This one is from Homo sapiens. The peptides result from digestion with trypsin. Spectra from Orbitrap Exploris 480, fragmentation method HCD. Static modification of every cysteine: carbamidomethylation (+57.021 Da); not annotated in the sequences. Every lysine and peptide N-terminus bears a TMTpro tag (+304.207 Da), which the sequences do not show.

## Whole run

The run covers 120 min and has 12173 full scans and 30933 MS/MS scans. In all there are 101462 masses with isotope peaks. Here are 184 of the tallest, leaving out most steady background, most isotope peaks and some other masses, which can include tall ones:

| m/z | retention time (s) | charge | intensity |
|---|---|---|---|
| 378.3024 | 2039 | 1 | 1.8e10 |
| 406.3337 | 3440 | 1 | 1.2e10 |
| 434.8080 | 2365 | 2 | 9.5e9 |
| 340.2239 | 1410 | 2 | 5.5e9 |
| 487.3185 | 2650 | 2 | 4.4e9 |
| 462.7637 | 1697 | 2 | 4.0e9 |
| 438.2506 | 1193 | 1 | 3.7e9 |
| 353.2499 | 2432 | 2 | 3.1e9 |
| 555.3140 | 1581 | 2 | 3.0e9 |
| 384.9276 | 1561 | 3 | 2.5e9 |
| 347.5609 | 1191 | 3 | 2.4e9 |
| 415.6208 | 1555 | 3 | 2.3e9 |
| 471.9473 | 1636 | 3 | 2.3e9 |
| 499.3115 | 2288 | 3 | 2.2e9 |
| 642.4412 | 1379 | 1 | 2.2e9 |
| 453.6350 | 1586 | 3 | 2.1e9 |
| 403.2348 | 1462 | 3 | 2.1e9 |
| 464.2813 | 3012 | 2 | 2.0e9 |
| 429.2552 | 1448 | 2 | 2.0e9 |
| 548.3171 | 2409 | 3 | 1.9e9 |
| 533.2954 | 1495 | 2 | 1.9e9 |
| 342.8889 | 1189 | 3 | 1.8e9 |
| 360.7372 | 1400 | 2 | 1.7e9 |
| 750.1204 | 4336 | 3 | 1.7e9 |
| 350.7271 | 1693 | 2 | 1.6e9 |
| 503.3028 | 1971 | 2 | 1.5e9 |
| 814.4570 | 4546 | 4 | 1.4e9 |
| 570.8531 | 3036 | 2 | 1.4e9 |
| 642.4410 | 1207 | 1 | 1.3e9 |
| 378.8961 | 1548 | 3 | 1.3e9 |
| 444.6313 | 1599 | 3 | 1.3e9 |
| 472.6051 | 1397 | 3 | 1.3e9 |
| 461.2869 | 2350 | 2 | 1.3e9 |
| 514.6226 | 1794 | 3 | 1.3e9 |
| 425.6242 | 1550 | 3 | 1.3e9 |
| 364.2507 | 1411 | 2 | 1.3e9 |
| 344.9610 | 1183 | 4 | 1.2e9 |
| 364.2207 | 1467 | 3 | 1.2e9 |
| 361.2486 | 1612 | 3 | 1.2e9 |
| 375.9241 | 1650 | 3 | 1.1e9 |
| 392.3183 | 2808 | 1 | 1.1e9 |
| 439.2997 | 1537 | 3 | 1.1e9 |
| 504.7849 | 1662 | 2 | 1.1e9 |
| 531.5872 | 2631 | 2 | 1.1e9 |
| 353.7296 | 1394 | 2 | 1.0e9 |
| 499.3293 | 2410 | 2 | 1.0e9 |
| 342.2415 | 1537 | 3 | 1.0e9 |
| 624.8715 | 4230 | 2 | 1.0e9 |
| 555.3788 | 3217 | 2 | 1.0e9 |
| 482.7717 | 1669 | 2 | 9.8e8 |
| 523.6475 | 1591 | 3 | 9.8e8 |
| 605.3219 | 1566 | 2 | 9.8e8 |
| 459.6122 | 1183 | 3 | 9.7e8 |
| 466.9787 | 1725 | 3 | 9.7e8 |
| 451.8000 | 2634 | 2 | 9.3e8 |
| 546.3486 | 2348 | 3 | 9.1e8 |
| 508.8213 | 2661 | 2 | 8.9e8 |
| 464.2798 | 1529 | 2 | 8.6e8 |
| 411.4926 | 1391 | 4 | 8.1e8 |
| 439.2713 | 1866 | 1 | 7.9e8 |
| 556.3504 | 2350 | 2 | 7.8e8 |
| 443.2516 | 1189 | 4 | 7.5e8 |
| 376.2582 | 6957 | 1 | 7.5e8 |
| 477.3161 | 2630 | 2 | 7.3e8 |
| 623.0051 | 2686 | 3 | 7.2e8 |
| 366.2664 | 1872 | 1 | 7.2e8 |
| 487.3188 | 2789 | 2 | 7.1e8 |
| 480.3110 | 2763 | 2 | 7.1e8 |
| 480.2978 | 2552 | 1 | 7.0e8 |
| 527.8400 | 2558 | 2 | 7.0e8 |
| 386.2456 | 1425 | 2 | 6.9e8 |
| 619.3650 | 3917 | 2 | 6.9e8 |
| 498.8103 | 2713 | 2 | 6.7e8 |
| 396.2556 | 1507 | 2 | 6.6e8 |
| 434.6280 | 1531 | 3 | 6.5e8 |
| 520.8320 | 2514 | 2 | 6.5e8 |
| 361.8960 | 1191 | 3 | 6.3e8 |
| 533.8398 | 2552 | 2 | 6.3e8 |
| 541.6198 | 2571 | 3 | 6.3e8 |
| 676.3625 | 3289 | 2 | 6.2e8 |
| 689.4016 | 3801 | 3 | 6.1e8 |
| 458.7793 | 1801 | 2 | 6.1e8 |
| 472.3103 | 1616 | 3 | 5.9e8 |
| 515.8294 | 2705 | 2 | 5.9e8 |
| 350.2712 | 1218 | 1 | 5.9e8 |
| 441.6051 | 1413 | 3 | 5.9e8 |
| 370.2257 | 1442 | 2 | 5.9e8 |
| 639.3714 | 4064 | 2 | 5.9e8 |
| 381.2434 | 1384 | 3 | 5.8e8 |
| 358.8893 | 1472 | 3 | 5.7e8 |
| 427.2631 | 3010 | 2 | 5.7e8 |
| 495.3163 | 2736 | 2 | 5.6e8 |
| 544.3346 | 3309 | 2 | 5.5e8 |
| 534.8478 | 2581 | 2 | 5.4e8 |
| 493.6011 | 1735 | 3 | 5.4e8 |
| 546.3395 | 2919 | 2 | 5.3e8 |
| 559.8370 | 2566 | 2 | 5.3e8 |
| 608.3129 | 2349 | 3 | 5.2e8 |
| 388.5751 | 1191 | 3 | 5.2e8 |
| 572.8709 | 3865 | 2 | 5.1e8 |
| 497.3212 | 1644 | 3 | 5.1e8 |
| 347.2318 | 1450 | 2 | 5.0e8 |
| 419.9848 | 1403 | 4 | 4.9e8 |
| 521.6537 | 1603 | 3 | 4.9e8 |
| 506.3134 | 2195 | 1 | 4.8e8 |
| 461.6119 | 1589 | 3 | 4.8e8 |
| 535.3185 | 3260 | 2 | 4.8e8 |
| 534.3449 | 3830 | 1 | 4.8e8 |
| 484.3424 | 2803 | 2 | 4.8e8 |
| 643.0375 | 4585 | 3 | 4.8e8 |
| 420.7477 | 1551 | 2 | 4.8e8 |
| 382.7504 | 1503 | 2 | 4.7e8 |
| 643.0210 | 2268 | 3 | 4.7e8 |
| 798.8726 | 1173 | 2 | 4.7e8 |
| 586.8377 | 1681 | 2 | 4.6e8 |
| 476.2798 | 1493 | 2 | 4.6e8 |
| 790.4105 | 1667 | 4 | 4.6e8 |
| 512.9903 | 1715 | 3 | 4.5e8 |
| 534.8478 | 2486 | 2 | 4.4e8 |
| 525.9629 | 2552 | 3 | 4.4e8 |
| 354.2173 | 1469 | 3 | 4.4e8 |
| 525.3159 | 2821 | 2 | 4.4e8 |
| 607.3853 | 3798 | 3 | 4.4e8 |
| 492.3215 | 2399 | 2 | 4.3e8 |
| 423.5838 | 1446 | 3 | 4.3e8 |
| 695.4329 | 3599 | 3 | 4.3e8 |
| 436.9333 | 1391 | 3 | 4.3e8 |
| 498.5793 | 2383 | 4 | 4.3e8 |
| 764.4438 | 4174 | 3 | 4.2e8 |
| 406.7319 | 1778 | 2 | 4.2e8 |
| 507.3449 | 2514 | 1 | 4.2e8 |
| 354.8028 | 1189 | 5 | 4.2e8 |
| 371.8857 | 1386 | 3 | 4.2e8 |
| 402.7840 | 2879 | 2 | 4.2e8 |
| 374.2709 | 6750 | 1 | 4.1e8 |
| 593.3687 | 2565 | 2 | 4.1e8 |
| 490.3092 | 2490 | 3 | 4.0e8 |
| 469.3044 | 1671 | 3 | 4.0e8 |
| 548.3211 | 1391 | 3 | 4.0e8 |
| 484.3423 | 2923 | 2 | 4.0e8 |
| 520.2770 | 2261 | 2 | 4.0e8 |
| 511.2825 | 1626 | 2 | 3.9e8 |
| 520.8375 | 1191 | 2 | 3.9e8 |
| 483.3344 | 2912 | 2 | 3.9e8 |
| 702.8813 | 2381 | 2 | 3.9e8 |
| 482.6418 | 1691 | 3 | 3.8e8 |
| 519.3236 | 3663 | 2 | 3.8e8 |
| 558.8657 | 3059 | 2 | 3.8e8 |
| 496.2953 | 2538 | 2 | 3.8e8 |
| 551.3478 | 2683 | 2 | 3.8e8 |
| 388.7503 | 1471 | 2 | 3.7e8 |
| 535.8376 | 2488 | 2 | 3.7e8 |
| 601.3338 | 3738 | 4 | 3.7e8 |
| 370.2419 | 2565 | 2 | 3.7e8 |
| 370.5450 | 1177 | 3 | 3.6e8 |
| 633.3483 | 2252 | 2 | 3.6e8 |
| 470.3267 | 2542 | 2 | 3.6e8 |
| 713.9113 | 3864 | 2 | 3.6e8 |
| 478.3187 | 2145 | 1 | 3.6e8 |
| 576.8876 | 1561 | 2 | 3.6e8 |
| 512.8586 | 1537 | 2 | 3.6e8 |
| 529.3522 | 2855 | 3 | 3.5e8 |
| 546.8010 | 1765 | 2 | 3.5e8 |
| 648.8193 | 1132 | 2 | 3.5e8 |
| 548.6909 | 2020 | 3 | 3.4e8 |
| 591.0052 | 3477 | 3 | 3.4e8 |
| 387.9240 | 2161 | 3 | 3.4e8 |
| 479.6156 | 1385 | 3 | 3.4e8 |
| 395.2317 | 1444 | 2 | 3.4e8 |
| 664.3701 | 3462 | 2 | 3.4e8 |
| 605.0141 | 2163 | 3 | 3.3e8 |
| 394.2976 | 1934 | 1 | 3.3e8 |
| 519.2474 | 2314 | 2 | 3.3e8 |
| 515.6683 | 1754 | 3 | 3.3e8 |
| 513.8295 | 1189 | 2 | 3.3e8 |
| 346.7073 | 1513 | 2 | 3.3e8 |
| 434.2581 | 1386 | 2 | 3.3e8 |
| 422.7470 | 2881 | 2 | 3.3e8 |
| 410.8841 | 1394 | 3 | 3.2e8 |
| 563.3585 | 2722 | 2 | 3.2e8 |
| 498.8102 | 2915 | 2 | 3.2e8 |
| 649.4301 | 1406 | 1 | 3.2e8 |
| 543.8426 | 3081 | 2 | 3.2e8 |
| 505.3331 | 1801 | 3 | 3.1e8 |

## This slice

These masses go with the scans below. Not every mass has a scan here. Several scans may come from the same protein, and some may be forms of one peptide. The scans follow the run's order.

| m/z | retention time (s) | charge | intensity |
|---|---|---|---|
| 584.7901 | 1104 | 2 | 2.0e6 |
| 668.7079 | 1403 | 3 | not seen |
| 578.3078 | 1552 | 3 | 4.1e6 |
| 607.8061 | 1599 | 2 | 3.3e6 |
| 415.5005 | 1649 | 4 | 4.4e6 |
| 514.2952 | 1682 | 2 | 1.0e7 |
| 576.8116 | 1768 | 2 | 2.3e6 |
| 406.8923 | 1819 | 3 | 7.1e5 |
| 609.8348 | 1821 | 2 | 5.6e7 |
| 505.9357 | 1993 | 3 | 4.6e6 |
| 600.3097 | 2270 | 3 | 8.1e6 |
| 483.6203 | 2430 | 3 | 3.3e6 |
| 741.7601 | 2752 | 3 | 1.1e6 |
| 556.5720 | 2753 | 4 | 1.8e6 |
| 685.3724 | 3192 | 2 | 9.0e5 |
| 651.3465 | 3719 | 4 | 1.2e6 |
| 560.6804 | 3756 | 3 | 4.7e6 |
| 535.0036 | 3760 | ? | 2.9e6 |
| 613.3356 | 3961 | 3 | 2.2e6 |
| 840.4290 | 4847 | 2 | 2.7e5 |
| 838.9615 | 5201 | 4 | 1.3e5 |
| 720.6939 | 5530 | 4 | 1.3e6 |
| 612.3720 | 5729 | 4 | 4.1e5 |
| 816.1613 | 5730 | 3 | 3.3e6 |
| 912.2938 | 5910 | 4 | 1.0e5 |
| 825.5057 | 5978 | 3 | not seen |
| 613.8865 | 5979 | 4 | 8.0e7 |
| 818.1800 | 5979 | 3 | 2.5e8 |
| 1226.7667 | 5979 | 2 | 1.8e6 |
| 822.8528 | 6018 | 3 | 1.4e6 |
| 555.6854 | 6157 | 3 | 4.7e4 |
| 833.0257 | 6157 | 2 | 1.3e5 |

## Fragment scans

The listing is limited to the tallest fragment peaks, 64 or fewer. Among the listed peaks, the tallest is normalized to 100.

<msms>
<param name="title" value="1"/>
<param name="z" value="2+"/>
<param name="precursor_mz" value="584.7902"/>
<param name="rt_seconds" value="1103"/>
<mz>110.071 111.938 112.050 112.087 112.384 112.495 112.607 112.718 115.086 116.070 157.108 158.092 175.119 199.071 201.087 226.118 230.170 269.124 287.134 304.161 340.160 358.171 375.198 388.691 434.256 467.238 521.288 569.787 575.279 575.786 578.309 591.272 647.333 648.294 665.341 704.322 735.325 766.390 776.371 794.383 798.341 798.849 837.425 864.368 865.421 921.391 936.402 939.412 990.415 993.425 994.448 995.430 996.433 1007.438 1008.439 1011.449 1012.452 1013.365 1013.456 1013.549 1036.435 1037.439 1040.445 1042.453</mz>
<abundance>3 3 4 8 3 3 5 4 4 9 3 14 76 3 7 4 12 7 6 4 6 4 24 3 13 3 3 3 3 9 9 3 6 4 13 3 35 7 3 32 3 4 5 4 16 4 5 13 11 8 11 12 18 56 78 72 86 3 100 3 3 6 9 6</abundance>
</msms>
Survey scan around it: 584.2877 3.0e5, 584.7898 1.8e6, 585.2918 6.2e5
Candidates:
#1 ESGSEAER: near certain, 99%
From: Metal transporter CNNM3 (CNNM3, Q8NE01)
Fragment annotation: 175.119: y1, 304.161: y2, 375.198: y3, 591.272: y5, 648.294: y6, 735.325: y7, 434.256: b1, 521.288: b2, 578.309: b3, 665.341: b4, 794.383: b5, 865.421: b6, 157.108: y1-H2O, 158.092: y1-NH3, 287.134: y2-NH3, 358.171: y3-NH3, 647.333: b4-H2O, 776.371: b5-H2O, 766.390: a5, 837.425: a6, 575.786: precursor-H2O 2+, 112.087: imm. R-NH3

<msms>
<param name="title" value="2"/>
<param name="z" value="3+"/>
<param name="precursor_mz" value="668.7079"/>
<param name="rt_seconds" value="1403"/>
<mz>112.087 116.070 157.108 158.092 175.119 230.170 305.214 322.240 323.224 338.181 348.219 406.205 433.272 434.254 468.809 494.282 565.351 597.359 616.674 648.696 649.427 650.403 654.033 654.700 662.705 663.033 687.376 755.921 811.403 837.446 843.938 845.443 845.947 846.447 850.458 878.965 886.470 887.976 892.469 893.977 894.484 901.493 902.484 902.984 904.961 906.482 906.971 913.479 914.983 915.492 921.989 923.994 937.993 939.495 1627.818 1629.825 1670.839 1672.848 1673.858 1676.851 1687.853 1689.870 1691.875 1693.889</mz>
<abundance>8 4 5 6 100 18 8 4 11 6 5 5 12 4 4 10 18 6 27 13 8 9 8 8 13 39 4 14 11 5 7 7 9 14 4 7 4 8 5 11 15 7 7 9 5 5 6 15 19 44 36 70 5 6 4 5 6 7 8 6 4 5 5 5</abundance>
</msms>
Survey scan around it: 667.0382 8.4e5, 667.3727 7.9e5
Candidates:
#1 QAKQESTEYRR: near certain, 99%
From: Vimentin (VIM, P08670)
Fragment annotation: 175.119: y1, 494.282: y3, 811.403: y6, 406.205: y6 2+, 433.272: b1, 468.809: b3 2+, 597.359: b5 2+, 755.921: b8 2+, 837.446: b9 2+, 157.108: y1-H2O, 158.092: y1-NH3, 662.705: precursor-H2O 3+, 663.033: precursor-NH3 3+, 112.087: imm. R-NH3, 305.214: cleaved tag

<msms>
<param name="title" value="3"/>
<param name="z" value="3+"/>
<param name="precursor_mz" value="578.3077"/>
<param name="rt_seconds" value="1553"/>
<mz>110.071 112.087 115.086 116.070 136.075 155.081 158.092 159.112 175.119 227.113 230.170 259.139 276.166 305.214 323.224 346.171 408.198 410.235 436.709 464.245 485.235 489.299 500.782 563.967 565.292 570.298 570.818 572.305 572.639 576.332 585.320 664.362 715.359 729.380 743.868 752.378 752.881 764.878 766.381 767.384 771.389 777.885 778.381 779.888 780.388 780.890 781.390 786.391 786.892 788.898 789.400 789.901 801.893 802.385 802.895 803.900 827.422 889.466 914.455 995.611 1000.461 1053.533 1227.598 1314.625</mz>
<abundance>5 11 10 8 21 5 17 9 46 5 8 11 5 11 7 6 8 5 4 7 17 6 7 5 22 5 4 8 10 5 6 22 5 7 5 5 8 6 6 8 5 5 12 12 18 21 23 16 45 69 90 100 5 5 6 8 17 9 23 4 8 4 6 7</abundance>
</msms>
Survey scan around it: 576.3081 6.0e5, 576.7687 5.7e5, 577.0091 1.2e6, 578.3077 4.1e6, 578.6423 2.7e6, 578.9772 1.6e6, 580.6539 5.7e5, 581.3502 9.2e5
Candidates:
#1 PSSSRSYVTTSTR: near certain, 99%
From: Vimentin (VIM, P08670)
Fragment annotation: 175.119: y1, 276.166: y2, 464.245: y4, 565.292: y5, 664.362: y6, 827.422: y7, 914.455: y8, 489.299: b2, 576.332: b3, 410.235: b5 2+, 729.380: b11 2+, 158.092: y1-NH3, 259.139: y2-NH3, 346.171: y3-NH3, 1053.533: y9-NH3, 570.298: y10-H2O 2+, 1227.598: y11-NH3, 1314.625: y12-NH3, 889.466: b6-NH3, 771.389: b12-NH3 2+, 572.305: precursor-H2O 3+, 112.087: imm. R-NH3, 136.075: imm. Y, 305.214: cleaved tag, 572.639: precursor-H2O 3+ iso1

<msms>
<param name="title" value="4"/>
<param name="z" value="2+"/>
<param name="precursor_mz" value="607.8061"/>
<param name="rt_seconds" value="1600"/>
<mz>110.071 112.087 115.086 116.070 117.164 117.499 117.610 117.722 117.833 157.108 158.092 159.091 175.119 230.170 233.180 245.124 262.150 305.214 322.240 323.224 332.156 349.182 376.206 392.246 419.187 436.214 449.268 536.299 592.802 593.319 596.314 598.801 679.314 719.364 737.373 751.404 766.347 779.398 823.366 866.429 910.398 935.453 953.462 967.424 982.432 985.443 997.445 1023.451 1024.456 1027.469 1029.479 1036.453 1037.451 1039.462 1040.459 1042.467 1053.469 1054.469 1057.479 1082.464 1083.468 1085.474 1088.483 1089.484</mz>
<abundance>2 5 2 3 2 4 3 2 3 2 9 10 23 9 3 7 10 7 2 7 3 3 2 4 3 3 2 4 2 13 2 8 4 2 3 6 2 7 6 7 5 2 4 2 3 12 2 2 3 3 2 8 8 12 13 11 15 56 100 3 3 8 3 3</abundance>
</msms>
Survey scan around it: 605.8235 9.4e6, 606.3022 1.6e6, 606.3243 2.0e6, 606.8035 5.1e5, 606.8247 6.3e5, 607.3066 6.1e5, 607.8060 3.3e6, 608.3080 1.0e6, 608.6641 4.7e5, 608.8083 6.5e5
Candidates:
#1 SGSGWSSSR: near certain, 99%
From: Hornerin (HRNR, Q86YZ3), a common contaminant
Fragment annotation: 175.119: y1, 262.150: y2, 349.182: y3, 436.214: y4, 679.314: y6, 766.347: y7, 823.366: y8, 392.246: b1, 449.268: b2, 536.299: b3, 593.319: b4, 779.398: b5, 866.429: b6, 953.462: b7, 157.108: y1-H2O, 158.092: y1-NH3, 245.124: y2-NH3, 332.156: y3-NH3, 419.187: y4-NH3, 935.453: b7-H2O, 751.404: a5, 598.801: precursor-H2O 2+, 112.087: imm. R-NH3, 159.091: imm. W, 305.214: cleaved tag

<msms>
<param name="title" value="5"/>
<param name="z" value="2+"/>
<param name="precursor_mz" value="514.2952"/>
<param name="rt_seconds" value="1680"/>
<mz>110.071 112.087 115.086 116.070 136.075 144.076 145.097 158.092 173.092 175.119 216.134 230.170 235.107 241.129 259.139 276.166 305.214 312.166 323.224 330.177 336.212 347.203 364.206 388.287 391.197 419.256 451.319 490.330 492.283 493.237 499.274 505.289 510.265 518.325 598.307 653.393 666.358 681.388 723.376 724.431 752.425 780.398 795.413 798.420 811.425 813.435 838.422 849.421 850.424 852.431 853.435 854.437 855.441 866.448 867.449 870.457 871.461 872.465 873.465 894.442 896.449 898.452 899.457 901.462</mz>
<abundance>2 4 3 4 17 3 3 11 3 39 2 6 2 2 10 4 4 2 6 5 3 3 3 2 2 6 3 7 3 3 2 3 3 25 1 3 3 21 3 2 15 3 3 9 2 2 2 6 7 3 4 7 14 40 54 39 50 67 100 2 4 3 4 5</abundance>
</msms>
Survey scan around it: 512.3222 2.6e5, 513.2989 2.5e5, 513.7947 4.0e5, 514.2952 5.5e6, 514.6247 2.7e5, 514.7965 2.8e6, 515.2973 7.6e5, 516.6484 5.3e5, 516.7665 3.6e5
Candidates:
#1 GGVYATR: near certain, 99%
From: Vimentin (VIM, P08670)
Fragment annotation: 175.119: y1, 276.166: y2, 347.203: y3, 510.265: y4, 666.358: y6, 419.256: b2, 518.325: b3, 681.388: b4, 752.425: b5, 158.092: y1-NH3, 259.139: y2-NH3, 330.177: y3-NH3, 493.237: y4-NH3, 490.330: a3, 653.393: a4, 724.431: a5, 505.289: precursor-H2O 2+, 391.197: internal-GVYA, 112.087: imm. R-NH3, 136.075: imm. Y, 305.214: cleaved tag

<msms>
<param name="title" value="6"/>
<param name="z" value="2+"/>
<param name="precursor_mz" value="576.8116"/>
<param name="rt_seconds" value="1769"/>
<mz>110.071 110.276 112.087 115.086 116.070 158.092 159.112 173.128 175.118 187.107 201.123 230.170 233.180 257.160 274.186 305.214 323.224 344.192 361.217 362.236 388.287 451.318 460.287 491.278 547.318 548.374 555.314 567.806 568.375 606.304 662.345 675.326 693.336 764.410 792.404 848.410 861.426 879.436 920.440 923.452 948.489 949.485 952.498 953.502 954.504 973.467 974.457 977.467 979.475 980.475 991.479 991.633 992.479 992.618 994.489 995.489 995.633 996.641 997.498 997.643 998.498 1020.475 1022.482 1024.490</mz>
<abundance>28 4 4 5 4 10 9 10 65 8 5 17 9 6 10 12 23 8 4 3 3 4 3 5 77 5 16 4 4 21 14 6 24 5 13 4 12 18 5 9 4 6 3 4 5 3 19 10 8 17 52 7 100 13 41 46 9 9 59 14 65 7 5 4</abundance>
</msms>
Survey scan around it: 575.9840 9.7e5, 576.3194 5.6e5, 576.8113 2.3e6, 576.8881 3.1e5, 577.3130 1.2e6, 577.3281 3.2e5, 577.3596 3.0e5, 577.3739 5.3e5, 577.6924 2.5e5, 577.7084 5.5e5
Candidates:
#1 GEN(+0.98)SVSVR: near certain, 99%
From: Macrophage receptor MARCO (MARCO, Q9UEW3)
Fragment annotation: 175.118: y1, 274.186: y2, 361.217: y3, 460.287: y4, 547.318: y5, 662.345: y6, 362.236: b1, 491.278: b2, 606.304: b3, 693.336: b4, 792.404: b5, 879.436: b6, 158.092: y1-NH3, 257.160: y2-NH3, 344.192: y3-NH3, 675.326: b4-H2O, 861.426: b6-H2O, 764.410: a5, 567.806: precursor-H2O 2+, 112.087: imm. R-NH3, 305.214: cleaved tag

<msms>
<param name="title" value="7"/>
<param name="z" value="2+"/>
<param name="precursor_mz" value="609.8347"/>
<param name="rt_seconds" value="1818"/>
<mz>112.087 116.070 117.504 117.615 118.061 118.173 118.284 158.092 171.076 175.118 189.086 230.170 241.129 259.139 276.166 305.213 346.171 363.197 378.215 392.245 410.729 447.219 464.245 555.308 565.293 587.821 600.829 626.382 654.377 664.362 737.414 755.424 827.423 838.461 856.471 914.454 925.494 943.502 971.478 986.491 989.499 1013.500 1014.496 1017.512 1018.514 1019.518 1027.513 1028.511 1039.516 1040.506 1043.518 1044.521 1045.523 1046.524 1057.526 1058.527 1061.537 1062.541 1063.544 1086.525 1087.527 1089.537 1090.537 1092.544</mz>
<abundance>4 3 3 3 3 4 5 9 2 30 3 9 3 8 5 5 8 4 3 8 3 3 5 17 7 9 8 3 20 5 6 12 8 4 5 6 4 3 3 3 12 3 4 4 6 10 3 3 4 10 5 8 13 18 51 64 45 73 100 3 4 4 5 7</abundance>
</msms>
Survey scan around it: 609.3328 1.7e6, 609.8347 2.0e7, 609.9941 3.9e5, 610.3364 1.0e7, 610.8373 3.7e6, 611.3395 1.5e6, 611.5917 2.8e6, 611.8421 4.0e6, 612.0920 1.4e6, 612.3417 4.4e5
Relative to scan 3, the neutral mass is about 514.25 Da lighter. Recurring here: that scan's y1, y2, y4, y5, y6 and y7.
Candidates:
#1 SYVTTSTR: near certain, 99%
From: Vimentin (VIM, P08670)
Fragment annotation: 175.118: y1, 276.166: y2, 363.197: y3, 464.245: y4, 565.293: y5, 664.362: y6, 827.423: y7, 392.245: b1, 555.308: b2, 654.377: b3, 755.424: b4, 856.471: b5, 943.502: b6, 158.092: y1-NH3, 259.139: y2-NH3, 346.171: y3-NH3, 447.219: y4-NH3, 737.414: b4-H2O, 838.461: b5-H2O, 925.494: b6-H2O, 626.382: a3, 600.829: precursor-H2O 2+, 112.087: imm. R-NH3, 305.213: cleaved tag

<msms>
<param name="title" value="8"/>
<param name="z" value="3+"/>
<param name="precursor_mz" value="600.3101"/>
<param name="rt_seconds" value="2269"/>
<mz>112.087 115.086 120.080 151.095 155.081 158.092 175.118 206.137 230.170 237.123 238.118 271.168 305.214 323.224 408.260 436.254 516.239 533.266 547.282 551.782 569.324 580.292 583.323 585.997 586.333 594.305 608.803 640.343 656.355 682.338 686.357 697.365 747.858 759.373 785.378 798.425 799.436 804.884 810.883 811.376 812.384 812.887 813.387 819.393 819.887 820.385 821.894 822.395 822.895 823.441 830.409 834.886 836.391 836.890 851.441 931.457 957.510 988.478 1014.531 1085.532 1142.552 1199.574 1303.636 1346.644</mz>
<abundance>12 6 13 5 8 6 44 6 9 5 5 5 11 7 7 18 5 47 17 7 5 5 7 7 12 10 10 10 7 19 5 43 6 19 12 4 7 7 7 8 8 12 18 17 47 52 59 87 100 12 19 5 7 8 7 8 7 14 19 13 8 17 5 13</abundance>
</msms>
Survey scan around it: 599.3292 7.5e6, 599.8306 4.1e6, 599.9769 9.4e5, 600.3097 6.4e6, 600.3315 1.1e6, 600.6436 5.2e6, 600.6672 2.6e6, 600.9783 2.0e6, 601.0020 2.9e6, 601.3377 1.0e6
Candidates:
#1 MFGGPGTASRPSSSR: near certain, 99%
From: Vimentin (VIM, P08670)
Fragment annotation: 175.118: y1, 533.266: y5, 551.782: y11 2+, 580.292: y12 2+, 608.803: y13 2+, 682.338: y14 2+, 436.254: b1, 583.323: b2, 640.343: b3, 697.365: b4, 851.441: b6, 158.092: y1-NH3, 516.239: y5-NH3, 759.373: y7-NH3, 830.409: y8-NH3, 931.457: y9-NH3, 988.478: y10-NH3, 1085.532: y11-NH3, 1142.552: y12-NH3, 1199.574: y13-NH3, 1346.644: y14-NH3, 408.260: a1, 823.441: a6, 594.305: precursor-H2O 3+, 112.087: imm. R-NH3, 120.080: imm. F, 305.214: cleaved tag

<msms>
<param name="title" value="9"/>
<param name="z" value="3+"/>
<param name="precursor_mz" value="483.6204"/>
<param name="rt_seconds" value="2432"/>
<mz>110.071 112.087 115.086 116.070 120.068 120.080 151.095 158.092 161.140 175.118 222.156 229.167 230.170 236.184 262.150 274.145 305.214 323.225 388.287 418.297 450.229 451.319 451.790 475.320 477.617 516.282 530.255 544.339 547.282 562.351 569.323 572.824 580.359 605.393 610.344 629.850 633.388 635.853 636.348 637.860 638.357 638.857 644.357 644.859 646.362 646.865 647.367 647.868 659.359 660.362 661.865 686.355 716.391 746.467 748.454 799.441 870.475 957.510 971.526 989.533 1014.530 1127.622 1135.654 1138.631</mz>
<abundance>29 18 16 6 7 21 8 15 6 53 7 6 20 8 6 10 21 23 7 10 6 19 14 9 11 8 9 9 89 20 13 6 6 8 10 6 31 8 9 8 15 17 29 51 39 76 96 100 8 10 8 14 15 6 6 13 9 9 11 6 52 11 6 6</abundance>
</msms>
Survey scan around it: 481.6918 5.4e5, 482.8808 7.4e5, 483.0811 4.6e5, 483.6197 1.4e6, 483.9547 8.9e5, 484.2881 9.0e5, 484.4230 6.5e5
Candidates:
#1 LGSALRPSTSR: near certain, 99%
From: Vimentin (VIM, P08670)
Fragment annotation: 175.118: y1, 262.150: y2, 450.229: y4, 547.282: y5, 274.145: y5 2+, 516.282: y10 2+, 418.297: b1, 475.320: b2, 562.351: b3, 633.388: b4, 746.467: b5, 451.790: b6 2+, 158.092: y1-NH3, 530.255: y5-NH3, 686.355: y6-NH3, 799.441: y7-NH3, 870.475: y8-NH3, 957.510: y9-NH3, 1014.530: y10-NH3, 544.339: b3-H2O, 605.393: a4, 477.617: precursor-H2O 3+, 112.087: imm. R-NH3, 305.214: cleaved tag

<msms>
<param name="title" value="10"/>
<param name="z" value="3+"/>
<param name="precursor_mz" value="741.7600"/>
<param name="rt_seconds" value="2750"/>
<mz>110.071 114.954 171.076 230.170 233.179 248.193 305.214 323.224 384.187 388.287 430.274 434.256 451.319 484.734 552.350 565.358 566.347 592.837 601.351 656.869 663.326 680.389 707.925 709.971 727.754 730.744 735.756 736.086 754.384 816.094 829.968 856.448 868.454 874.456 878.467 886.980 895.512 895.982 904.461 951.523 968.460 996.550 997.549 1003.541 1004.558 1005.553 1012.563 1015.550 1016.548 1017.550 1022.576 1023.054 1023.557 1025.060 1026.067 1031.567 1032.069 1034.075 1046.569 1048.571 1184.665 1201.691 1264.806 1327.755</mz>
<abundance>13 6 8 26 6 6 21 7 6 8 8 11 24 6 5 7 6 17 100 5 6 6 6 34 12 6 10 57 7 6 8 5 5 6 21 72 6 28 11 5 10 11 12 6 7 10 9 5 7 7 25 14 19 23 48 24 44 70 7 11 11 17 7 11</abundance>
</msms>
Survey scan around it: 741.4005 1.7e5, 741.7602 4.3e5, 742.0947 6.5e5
Candidates:
#1 ELRRQVDQLTNDK: near certain, 98%
From: Vimentin (VIM, P08670)
Fragment annotation: 451.319: y1, 566.347: y2, 680.389: y3, 1022.576: y6, 895.512: y12 2+, 434.256: b1, 430.274: b4 2+, 1201.691: b7, 601.351: b7 2+, 886.980: b12 2+, 1004.558: y6-H2O, 1005.553: y6-NH3, 829.968: y11-H2O 2+, 1184.665: b7-NH3, 592.837: b7-NH3 2+, 656.869: b8-NH3 2+, 878.467: b12-NH3 2+, 735.756: precursor-H2O 3+, 736.086: precursor-NH3 3+, 305.214: cleaved tag

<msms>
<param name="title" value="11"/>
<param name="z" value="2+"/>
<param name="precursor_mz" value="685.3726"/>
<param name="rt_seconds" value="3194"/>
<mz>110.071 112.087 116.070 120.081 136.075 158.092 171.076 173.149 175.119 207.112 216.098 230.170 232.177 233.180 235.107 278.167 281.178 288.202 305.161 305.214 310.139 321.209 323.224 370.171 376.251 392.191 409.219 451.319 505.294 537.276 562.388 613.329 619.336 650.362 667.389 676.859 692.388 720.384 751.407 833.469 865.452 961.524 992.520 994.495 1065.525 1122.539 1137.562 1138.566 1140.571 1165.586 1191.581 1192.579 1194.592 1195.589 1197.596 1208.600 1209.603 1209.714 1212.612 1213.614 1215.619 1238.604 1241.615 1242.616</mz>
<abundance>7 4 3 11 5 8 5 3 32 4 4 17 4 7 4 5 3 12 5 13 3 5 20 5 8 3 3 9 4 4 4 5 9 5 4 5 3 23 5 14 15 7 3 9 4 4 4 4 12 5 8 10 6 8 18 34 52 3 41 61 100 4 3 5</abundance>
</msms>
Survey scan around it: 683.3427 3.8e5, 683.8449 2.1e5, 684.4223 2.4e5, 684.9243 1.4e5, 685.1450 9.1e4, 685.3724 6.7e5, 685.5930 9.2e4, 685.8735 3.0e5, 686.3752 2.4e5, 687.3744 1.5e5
Candidates:
#1 AENTLQSFR: near certain, 99%
From: Vimentin (VIM, P08670)
Fragment annotation: 175.119: y1, 409.219: y3, 537.276: y4, 650.362: y5, 751.407: y6, 865.452: y7, 994.495: y8, 376.251: b1, 505.294: b2, 619.336: b3, 720.384: b4, 833.469: b5, 961.524: b6, 158.092: y1-NH3, 305.161: y2-NH3, 392.191: y3-NH3, 692.388: a4, 676.859: precursor-NH3 2+, 112.087: imm. R-NH3, 120.081: imm. F, 305.214: cleaved tag

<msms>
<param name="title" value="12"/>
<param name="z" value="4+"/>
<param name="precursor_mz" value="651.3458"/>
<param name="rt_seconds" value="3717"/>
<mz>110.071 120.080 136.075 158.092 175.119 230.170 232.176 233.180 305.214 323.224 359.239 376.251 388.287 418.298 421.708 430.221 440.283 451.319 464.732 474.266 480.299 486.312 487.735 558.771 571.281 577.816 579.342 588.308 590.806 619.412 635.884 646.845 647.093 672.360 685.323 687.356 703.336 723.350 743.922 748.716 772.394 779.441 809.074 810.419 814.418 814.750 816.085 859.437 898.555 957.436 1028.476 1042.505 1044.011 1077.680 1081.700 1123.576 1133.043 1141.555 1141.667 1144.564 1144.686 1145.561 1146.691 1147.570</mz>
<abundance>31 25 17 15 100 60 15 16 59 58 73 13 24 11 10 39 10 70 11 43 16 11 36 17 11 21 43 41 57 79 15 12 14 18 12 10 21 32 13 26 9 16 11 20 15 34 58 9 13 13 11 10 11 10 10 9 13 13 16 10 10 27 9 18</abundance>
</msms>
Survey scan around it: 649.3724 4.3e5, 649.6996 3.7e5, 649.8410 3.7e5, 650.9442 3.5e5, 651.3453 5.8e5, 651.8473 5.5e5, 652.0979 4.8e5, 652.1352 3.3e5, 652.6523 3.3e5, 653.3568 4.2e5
Candidates:
#1 SKFADLSEAAN(+0.98)RN(+0.98)NDALR: very likely, 90%
#2 SKFADLSEAAN(+0.98)RNN(+0.98)DALR: long shot, 5%
From: Vimentin (VIM, P08670)
Fragment annotation, assuming the first: 175.119: y1, 359.239: y3, 474.266: y4, 588.308: y5, 703.336: y6, 859.437: y7, 430.221: y7 2+, 487.735: y8 2+, 558.771: y10 2+, 723.350: y13 2+, 486.312: b3 2+, 579.342: b5 2+, 635.884: b6 2+, 743.922: b8 2+, 779.441: b9 2+, 672.360: b13 3+, 748.716: b15 3+, 772.394: b16 3+, 158.092: y1-NH3, 571.281: y5-NH3, 685.323: y6-H2O, 421.708: y7-NH3 2+, 957.436: y8-NH3, 1028.476: y9-NH3, 646.845: precursor-H2O 4+, 647.093: precursor-NH3 4+, 120.080: imm. F, 305.214: cleaved tag

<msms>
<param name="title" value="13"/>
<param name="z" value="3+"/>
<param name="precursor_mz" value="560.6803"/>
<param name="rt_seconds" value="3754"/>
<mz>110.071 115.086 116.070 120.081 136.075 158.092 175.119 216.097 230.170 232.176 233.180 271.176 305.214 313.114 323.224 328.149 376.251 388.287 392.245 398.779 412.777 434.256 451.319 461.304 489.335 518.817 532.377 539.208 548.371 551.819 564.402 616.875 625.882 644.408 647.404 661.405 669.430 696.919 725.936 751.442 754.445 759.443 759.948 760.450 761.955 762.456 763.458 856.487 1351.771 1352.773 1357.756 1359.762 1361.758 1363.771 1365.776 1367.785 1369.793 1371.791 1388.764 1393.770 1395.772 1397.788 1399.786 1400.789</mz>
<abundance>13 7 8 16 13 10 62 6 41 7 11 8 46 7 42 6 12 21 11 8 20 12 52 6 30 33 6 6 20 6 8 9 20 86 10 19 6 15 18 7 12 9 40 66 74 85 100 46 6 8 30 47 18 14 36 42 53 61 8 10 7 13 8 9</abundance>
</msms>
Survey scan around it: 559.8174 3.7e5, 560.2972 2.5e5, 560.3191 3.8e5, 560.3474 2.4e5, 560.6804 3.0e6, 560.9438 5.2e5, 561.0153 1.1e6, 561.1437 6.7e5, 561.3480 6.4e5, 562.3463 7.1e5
Candidates:
#1 SKPDLTAALR: near certain, 99%
From: Vimentin (VIM, P08670) (or a close relative)
Fragment annotation: 175.119: y1, 644.408: y6, 856.487: y8, 392.245: b1, 412.777: b2 2+, 461.304: b3 2+, 518.817: b4 2+, 625.882: b6 2+, 661.405: b7 2+, 696.919: b8 2+, 158.092: y1-NH3, 271.176: y2-NH3, 616.875: b6-H2O 2+, 305.214: cleaved tag

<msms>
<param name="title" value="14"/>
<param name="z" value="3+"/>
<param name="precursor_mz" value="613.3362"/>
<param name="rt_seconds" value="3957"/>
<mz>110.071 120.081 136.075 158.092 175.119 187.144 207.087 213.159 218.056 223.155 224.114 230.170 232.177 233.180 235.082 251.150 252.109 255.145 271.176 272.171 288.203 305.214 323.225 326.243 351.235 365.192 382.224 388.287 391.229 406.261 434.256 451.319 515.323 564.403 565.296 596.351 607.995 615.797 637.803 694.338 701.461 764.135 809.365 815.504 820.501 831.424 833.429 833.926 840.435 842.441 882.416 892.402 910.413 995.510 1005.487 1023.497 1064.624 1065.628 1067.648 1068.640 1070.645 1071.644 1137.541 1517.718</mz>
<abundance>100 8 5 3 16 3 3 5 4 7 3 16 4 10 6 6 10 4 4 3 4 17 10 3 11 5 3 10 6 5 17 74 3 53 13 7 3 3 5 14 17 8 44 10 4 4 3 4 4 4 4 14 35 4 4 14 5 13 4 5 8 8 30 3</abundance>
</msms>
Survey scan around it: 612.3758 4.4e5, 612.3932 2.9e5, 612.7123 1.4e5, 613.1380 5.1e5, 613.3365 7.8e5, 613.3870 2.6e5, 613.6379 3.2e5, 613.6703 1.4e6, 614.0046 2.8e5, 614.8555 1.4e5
Candidates:
#1 EMEDTLNHLK: near certain, 99%
From: Insulin-like growth factor-binding protein 3 (IGFBP3, P17936)
Fragment annotation: 451.319: y1, 564.403: y2, 701.461: y3, 351.235: y3 2+, 815.504: y4, 515.323: y6 2+, 382.224: y7 3+, 434.256: b1, 565.296: b2, 694.338: b3, 809.365: b4, 910.413: b5, 1023.497: b6, 1137.541: b7, 637.803: b8 2+, 892.402: b5-H2O, 1005.487: b6-H2O, 406.261: a1, 882.416: a5, 223.155: internal-HL-CO, 224.114: internal-NH-CO, 251.150: internal-HL, 252.109: internal-NH, 365.192: internal-LNH, 110.071: imm. H, 305.214: cleaved tag

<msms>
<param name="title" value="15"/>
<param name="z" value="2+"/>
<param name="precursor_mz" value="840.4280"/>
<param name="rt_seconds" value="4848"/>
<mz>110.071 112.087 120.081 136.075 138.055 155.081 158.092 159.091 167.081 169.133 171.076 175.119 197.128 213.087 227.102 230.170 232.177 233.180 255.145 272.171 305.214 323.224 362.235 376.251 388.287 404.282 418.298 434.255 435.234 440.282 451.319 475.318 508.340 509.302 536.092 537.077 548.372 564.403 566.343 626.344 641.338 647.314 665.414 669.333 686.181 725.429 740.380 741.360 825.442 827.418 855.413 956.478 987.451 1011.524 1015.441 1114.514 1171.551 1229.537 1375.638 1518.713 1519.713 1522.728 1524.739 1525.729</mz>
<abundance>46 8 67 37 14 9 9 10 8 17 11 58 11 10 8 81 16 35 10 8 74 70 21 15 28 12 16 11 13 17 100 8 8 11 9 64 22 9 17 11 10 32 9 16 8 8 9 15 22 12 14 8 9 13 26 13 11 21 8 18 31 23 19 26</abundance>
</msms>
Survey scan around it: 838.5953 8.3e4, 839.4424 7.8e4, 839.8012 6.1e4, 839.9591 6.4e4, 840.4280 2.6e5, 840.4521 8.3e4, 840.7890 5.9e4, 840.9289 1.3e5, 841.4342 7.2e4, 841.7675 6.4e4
Candidates:
#1 GFCWCVDK: near certain, 99%
From: Insulin-like growth factor-binding protein 3 (IGFBP3, P17936)
Fragment annotation: 451.319: y1, 566.343: y2, 665.414: y3, 825.442: y4, 1011.524: y5, 1171.551: y6, 362.235: b1, 509.302: b2, 669.333: b3, 855.413: b4, 1015.441: b5, 1114.514: b6, 1229.537: b7, 641.338: a3, 827.418: a4, 987.451: a5, 120.081: imm. F, 159.091: imm. W, 305.214: cleaved tag

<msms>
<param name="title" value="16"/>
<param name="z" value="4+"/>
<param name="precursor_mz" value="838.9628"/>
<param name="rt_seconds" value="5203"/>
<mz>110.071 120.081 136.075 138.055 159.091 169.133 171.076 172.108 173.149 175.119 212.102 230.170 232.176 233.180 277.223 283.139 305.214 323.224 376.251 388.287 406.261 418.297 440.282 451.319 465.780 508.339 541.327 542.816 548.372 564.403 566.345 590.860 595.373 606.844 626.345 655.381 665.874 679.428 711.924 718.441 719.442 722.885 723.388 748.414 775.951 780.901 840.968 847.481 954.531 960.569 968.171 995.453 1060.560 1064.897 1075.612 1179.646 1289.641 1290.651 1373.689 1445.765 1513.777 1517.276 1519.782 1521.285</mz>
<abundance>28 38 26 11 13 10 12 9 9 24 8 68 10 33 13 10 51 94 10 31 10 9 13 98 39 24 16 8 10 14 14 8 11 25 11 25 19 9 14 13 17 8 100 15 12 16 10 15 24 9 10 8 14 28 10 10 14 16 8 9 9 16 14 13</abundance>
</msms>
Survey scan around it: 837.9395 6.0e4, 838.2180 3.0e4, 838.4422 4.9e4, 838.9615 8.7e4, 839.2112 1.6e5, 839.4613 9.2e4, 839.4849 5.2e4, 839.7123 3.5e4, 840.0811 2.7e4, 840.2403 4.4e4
Candidates:
#1 TNEKVELQELN(+0.98)DRFANYIDK: very likely, 95%
From: Vimentin (VIM, P08670)
Fragment annotation: 451.319: y1, 566.345: y2, 679.428: y3, 665.874: y8 2+, 1445.765: y9, 723.388: y9 2+, 780.901: y10 2+, 406.261: b1, 541.327: b4 2+, 590.860: b5 2+, 655.381: b6 2+, 711.924: b7 2+, 775.951: b8 2+, 954.531: b11 2+, 968.171: b19 3+, 120.081: imm. F, 136.075: imm. Y, 305.214: cleaved tag

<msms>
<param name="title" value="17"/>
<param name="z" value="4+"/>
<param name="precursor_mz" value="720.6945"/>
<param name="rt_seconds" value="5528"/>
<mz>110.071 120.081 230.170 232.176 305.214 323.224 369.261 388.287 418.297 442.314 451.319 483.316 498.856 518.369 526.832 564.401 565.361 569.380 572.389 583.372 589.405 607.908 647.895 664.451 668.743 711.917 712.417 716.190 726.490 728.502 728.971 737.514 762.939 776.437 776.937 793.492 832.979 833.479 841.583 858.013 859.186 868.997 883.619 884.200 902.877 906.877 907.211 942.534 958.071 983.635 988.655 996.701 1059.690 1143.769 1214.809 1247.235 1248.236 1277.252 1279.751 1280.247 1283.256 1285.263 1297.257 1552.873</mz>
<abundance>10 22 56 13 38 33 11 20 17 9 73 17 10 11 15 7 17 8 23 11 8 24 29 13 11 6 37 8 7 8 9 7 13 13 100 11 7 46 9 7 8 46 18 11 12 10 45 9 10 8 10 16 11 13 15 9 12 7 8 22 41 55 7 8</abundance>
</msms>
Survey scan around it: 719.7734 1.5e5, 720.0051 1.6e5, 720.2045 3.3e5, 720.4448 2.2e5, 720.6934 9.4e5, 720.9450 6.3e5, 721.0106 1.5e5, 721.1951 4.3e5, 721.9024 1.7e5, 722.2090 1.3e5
Candidates:
#1 KVESLQ(+0.98)EEIAFLKK: near certain, 99%
From: Vimentin (VIM, P08670)
Fragment annotation: 451.319: y1, 883.619: y2, 442.314: y2 2+, 996.701: y3, 498.856: y3 2+, 1143.769: y4, 572.389: y4 2+, 1214.809: y5, 607.908: y5 2+, 664.451: y6 2+, 728.971: y7 2+, 793.492: y8 2+, 858.013: y9 2+, 958.071: y11 2+, 737.514: b1, 369.261: b1 2+, 483.316: b3 2+, 526.832: b4 2+, 583.372: b5 2+, 647.895: b6 2+, 712.417: b7 2+, 1552.873: b8, 776.937: b8 2+, 833.479: b9 2+, 868.997: b10 2+, 942.534: b11 2+, 716.190: precursor-H2O 4+, 120.081: imm. F, 305.214: cleaved tag

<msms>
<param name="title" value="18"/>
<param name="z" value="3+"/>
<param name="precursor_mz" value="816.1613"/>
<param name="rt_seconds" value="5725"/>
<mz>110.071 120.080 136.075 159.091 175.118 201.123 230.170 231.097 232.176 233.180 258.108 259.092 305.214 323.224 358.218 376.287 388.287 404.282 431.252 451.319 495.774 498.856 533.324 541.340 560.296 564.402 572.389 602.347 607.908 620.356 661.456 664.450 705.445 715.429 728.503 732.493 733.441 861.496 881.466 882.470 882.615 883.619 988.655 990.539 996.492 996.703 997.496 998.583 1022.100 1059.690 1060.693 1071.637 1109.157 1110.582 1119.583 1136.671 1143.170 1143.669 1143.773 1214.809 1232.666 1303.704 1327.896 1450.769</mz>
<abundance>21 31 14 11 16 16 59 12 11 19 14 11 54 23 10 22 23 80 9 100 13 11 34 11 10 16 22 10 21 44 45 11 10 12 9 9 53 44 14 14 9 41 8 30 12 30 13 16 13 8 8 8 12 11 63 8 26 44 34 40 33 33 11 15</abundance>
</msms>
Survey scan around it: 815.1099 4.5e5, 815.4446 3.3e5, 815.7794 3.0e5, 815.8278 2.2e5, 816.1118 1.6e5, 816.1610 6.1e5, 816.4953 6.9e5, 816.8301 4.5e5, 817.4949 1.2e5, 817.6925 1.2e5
Against scan 17, the neutral mass is about 433.29 Da lighter. The peaks in common include scan 17's y2, y3, y3 2+, y4, y4 2+, y5, y5 2+ and y6 2+. Moved by the same mass: scan 17's b8 to 1119.583 (b7 here).
Candidates:
#1 VESLQEEIAFLKK: near certain, 99%
From: Vimentin (VIM, P08670)
Fragment annotation: 451.319: y1, 883.619: y2, 996.703: y3, 498.856: y3 2+, 1143.773: y4, 572.389: y4 2+, 1214.809: y5, 607.908: y5 2+, 1327.896: y6, 664.450: y6 2+, 1022.100: y12 2+, 404.282: b1, 533.324: b2, 620.356: b3, 733.441: b4, 861.496: b5, 990.539: b6, 1119.583: b7, 1232.666: b8, 1303.704: b9, 1450.769: b10, 998.583: b12 2+, 602.347: b3-H2O, 715.429: b4-H2O, 376.287: a1, 705.445: a4, 201.123: internal-SL, 231.097: internal-EE-CO, 258.108: internal-QE, 259.092: internal-EE, 120.080: imm. F, 305.214: cleaved tag

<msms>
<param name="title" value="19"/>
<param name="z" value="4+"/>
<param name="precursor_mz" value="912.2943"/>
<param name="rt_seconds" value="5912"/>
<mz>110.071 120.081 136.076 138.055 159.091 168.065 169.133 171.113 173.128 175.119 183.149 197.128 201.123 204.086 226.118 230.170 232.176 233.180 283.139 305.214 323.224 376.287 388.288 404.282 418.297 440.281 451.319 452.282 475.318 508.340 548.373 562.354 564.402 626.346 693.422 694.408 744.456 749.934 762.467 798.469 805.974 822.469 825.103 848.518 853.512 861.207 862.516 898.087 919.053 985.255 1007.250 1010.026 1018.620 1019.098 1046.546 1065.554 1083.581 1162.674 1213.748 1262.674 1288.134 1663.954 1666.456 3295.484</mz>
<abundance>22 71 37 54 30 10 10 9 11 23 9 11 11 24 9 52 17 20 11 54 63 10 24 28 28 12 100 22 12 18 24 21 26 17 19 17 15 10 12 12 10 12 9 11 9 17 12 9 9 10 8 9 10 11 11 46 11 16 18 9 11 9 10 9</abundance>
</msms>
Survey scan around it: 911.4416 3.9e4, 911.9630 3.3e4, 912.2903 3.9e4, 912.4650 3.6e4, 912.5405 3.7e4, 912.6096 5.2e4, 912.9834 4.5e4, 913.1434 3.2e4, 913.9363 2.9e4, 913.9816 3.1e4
Candidates:
#1 FLEQQN(+0.98)KILLAELEQ(+0.98)LKGQGK: very likely, 85%
#2 FLEQQ(+0.98)NKILLAELEQ(+0.98)LKGQGK: long shot, 10%
From: Vimentin (VIM, P08670)
Fragment annotation, assuming the first: 451.319: y1, 508.340: y2, 693.422: y4, 1018.620: y13 2+, 861.207: y15 3+, 452.282: b1, 694.408: b3, 822.469: b4, 1065.554: b6, 805.974: b8 2+, 862.516: b9 2+, 919.053: b10 2+, 1019.098: b12 2+, 985.255: b17 3+, 853.512: b9-H2O 2+, 120.081: imm. F, 305.214: cleaved tag

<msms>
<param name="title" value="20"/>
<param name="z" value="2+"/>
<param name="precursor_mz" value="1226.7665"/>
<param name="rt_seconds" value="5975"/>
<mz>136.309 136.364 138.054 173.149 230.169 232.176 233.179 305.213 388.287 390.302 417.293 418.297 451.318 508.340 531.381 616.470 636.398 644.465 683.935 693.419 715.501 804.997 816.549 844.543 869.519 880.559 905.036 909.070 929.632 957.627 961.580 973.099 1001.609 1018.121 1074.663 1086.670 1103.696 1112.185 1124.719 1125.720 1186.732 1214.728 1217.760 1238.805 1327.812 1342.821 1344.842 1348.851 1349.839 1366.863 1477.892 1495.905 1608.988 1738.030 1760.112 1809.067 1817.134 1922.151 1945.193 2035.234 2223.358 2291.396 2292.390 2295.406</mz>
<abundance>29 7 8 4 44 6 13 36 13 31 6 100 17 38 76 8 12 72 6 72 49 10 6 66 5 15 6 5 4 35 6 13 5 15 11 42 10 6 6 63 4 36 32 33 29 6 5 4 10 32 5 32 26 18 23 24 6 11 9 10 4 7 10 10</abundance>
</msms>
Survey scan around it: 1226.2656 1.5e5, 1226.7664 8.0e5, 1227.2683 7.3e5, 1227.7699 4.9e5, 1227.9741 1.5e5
Compared with scan 19, this peptide measures about 1193.63 Da lighter. Shared peaks include scan 19's y1, y2 and y4.
Candidates:
#1 ILLAELEQLKGQGK: near certain, 99%
From: Vimentin (VIM, P08670)
Fragment annotation: 451.318: y1, 508.340: y2, 636.398: y3, 693.419: y4, 1125.720: y5, 1238.805: y6, 1366.863: y7, 683.935: y7 2+, 1495.905: y8, 1608.988: y9, 804.997: y9 2+, 1738.030: y10, 869.519: y10 2+, 1809.067: y11, 905.036: y11 2+, 1922.151: y12, 961.580: y12 2+, 2035.234: y13, 1018.121: y13 2+, 418.297: b1, 531.381: b2, 644.465: b3, 715.501: b4, 844.543: b5, 957.627: b6, 1086.670: b7, 1214.728: b8, 1327.812: b9, 1760.112: b10, 880.559: b10 2+, 1817.134: b11, 909.070: b11 2+, 1945.193: b12, 973.099: b12 2+, 1001.609: b13 2+, 1349.839: y7-NH3, 1477.892: y8-H2O, 390.302: a1, 616.470: a3, 816.549: a5, 929.632: a6, 1186.732: a8, 1217.760: precursor-H2O 2+, 305.213: cleaved tag

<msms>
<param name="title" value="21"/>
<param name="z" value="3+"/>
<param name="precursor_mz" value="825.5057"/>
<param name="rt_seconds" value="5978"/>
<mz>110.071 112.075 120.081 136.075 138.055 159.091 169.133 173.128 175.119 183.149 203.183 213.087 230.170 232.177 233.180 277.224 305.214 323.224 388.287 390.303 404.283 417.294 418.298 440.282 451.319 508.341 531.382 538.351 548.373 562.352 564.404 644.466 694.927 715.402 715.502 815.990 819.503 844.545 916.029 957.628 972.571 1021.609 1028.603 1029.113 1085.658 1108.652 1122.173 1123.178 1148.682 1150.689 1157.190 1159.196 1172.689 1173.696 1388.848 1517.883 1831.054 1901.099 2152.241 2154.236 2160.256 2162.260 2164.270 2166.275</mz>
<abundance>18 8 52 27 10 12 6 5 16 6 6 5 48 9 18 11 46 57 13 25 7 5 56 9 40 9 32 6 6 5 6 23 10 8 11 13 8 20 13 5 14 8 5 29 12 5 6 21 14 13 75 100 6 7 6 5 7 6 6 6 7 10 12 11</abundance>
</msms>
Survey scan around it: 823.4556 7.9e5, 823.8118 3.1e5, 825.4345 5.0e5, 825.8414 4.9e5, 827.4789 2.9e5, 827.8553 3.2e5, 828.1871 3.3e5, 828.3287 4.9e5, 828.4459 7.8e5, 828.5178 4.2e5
Candidates: unidentified

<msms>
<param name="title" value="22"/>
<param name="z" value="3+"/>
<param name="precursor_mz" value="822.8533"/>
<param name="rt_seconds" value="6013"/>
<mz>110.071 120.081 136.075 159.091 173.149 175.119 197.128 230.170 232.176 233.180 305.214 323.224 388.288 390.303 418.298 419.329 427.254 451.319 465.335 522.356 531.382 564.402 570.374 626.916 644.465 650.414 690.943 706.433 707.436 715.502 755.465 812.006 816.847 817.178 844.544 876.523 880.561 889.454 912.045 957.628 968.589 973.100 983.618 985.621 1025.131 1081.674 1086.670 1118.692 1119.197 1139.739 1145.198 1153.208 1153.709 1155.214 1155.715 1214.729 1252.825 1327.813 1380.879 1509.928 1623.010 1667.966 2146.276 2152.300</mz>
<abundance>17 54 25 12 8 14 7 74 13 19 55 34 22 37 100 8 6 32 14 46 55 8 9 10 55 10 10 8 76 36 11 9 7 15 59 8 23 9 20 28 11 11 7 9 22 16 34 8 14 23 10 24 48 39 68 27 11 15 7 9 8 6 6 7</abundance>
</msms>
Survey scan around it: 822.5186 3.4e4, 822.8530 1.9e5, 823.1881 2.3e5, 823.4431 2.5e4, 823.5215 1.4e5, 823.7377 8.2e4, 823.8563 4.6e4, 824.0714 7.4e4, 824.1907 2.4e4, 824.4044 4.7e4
Candidates: no reliable match

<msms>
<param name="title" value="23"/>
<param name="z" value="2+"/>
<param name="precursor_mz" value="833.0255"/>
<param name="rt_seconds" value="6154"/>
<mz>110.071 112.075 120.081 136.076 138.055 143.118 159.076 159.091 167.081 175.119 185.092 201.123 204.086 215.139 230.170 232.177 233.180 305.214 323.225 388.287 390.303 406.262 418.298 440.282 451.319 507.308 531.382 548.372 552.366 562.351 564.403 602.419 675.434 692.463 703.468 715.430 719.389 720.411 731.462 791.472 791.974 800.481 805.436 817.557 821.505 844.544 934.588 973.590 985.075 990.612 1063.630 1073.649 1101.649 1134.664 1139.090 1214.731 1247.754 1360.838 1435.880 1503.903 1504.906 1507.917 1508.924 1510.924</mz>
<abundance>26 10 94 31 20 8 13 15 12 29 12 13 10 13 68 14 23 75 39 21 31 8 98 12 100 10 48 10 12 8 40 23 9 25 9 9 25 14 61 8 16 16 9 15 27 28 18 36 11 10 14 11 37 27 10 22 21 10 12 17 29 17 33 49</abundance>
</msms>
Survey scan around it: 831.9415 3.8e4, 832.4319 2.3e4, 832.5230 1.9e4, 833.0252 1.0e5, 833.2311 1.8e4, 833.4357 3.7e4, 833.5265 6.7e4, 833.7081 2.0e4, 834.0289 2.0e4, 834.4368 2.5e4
Relative to scan 20, this peptide measures about 787.48 Da lighter. Shared peaks include scan 20's b1, b2 and y1. Moved by the same mass: that scan's y9 to 821.505 (y4 here), y12 to 1134.664 (y7 here), y13 to 1247.754 (y8 here).
Candidates:
#1 LLAELEQLK: near certain, 99%
From: Vimentin (VIM, P08670)
Fragment annotation: 451.319: y1, 564.403: y2, 692.463: y3, 821.505: y4, 934.588: y5, 1063.630: y6, 1134.664: y7, 1247.754: y8, 418.298: b1, 531.382: b2, 602.419: b3, 731.462: b4, 844.544: b5, 973.590: b6, 1101.649: b7, 1214.731: b8, 675.434: y3-NH3, 390.303: a1, 703.468: a4, 1073.649: a7, 305.214: cleaved tag

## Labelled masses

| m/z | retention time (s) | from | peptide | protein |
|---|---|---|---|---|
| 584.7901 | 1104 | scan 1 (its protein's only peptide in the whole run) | ESGSEAER | CNNM3 (rests on one peptide) |
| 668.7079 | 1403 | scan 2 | QAKQESTEYRR | VIM |
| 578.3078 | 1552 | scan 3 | PSSSRSYVTTSTR | VIM |
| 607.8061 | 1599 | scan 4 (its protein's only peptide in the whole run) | SGSGWSSSR | HRNR, a contaminant (rests on one peptide) |
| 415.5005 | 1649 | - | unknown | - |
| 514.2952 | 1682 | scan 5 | GGVYATR | VIM |
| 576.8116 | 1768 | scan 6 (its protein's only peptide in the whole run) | GEN(+0.98)SVSVR | MARCO (rests on one peptide) |
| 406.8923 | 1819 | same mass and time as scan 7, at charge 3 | SYVTTSTR | VIM |
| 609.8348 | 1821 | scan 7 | SYVTTSTR | VIM |
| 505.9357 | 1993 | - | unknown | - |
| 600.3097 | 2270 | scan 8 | MFGGPGTASRPSSSR | VIM |
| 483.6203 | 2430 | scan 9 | LGSALRPSTSR | VIM |
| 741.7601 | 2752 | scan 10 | ELRRQVDQLTNDK | VIM |
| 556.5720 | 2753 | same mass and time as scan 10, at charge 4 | ELRRQVDQLTNDK | VIM |
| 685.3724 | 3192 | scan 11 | AENTLQSFR | VIM |
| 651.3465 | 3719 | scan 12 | SKFADLSEAAN(+0.98)RN(+0.98)NDALR (site uncertain) | VIM |
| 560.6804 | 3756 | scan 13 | SKPDLTAALR | VIM (or a close relative) |
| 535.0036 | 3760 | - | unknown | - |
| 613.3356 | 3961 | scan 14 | EMEDTLNHLK | IGFBP3 |
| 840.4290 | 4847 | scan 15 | GFCWCVDK | IGFBP3 |
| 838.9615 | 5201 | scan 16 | TNEKVELQELN(+0.98)DRFANYIDK | VIM |
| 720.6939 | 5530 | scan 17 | KVESLQ(+0.98)EEIAFLKK | VIM |
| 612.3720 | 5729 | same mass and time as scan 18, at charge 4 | VESLQEEIAFLKK | VIM |
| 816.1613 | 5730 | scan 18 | VESLQEEIAFLKK | VIM |
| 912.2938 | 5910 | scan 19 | FLEQQN(+0.98)KILLAELEQ(+0.98)LKGQGK (site uncertain) | VIM |
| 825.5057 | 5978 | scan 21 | unknown | - |
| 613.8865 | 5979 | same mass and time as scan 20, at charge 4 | ILLAELEQLKGQGK | VIM |
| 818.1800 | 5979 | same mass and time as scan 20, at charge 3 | ILLAELEQLKGQGK | VIM |
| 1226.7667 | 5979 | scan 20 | ILLAELEQLKGQGK | VIM |
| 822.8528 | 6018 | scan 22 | unknown | - |
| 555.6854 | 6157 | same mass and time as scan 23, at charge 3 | LLAELEQLK | VIM |
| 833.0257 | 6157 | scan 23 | LLAELEQLK | VIM |

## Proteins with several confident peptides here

- Scans 2, 3, 5, 7, 8, 9, 10, 11, 12, 13, 16, 17, 18, 19, 20 and 23: 16 peptides of Vimentin (VIM, P08670). These scans cover residues 14-36, 40-50, 58-64, 101-120, 123-143, 156-168, 199-207, 223-236, 261-270 and 293-321 of its 466 residues. 1 of the peptides could also come from a close relative.
- Scans 14 and 15: 2 peptides of Insulin-like growth factor-binding protein 3 (IGFBP3, P17936). These scans cover residues 216-225 and 260-267 of its 291 residues.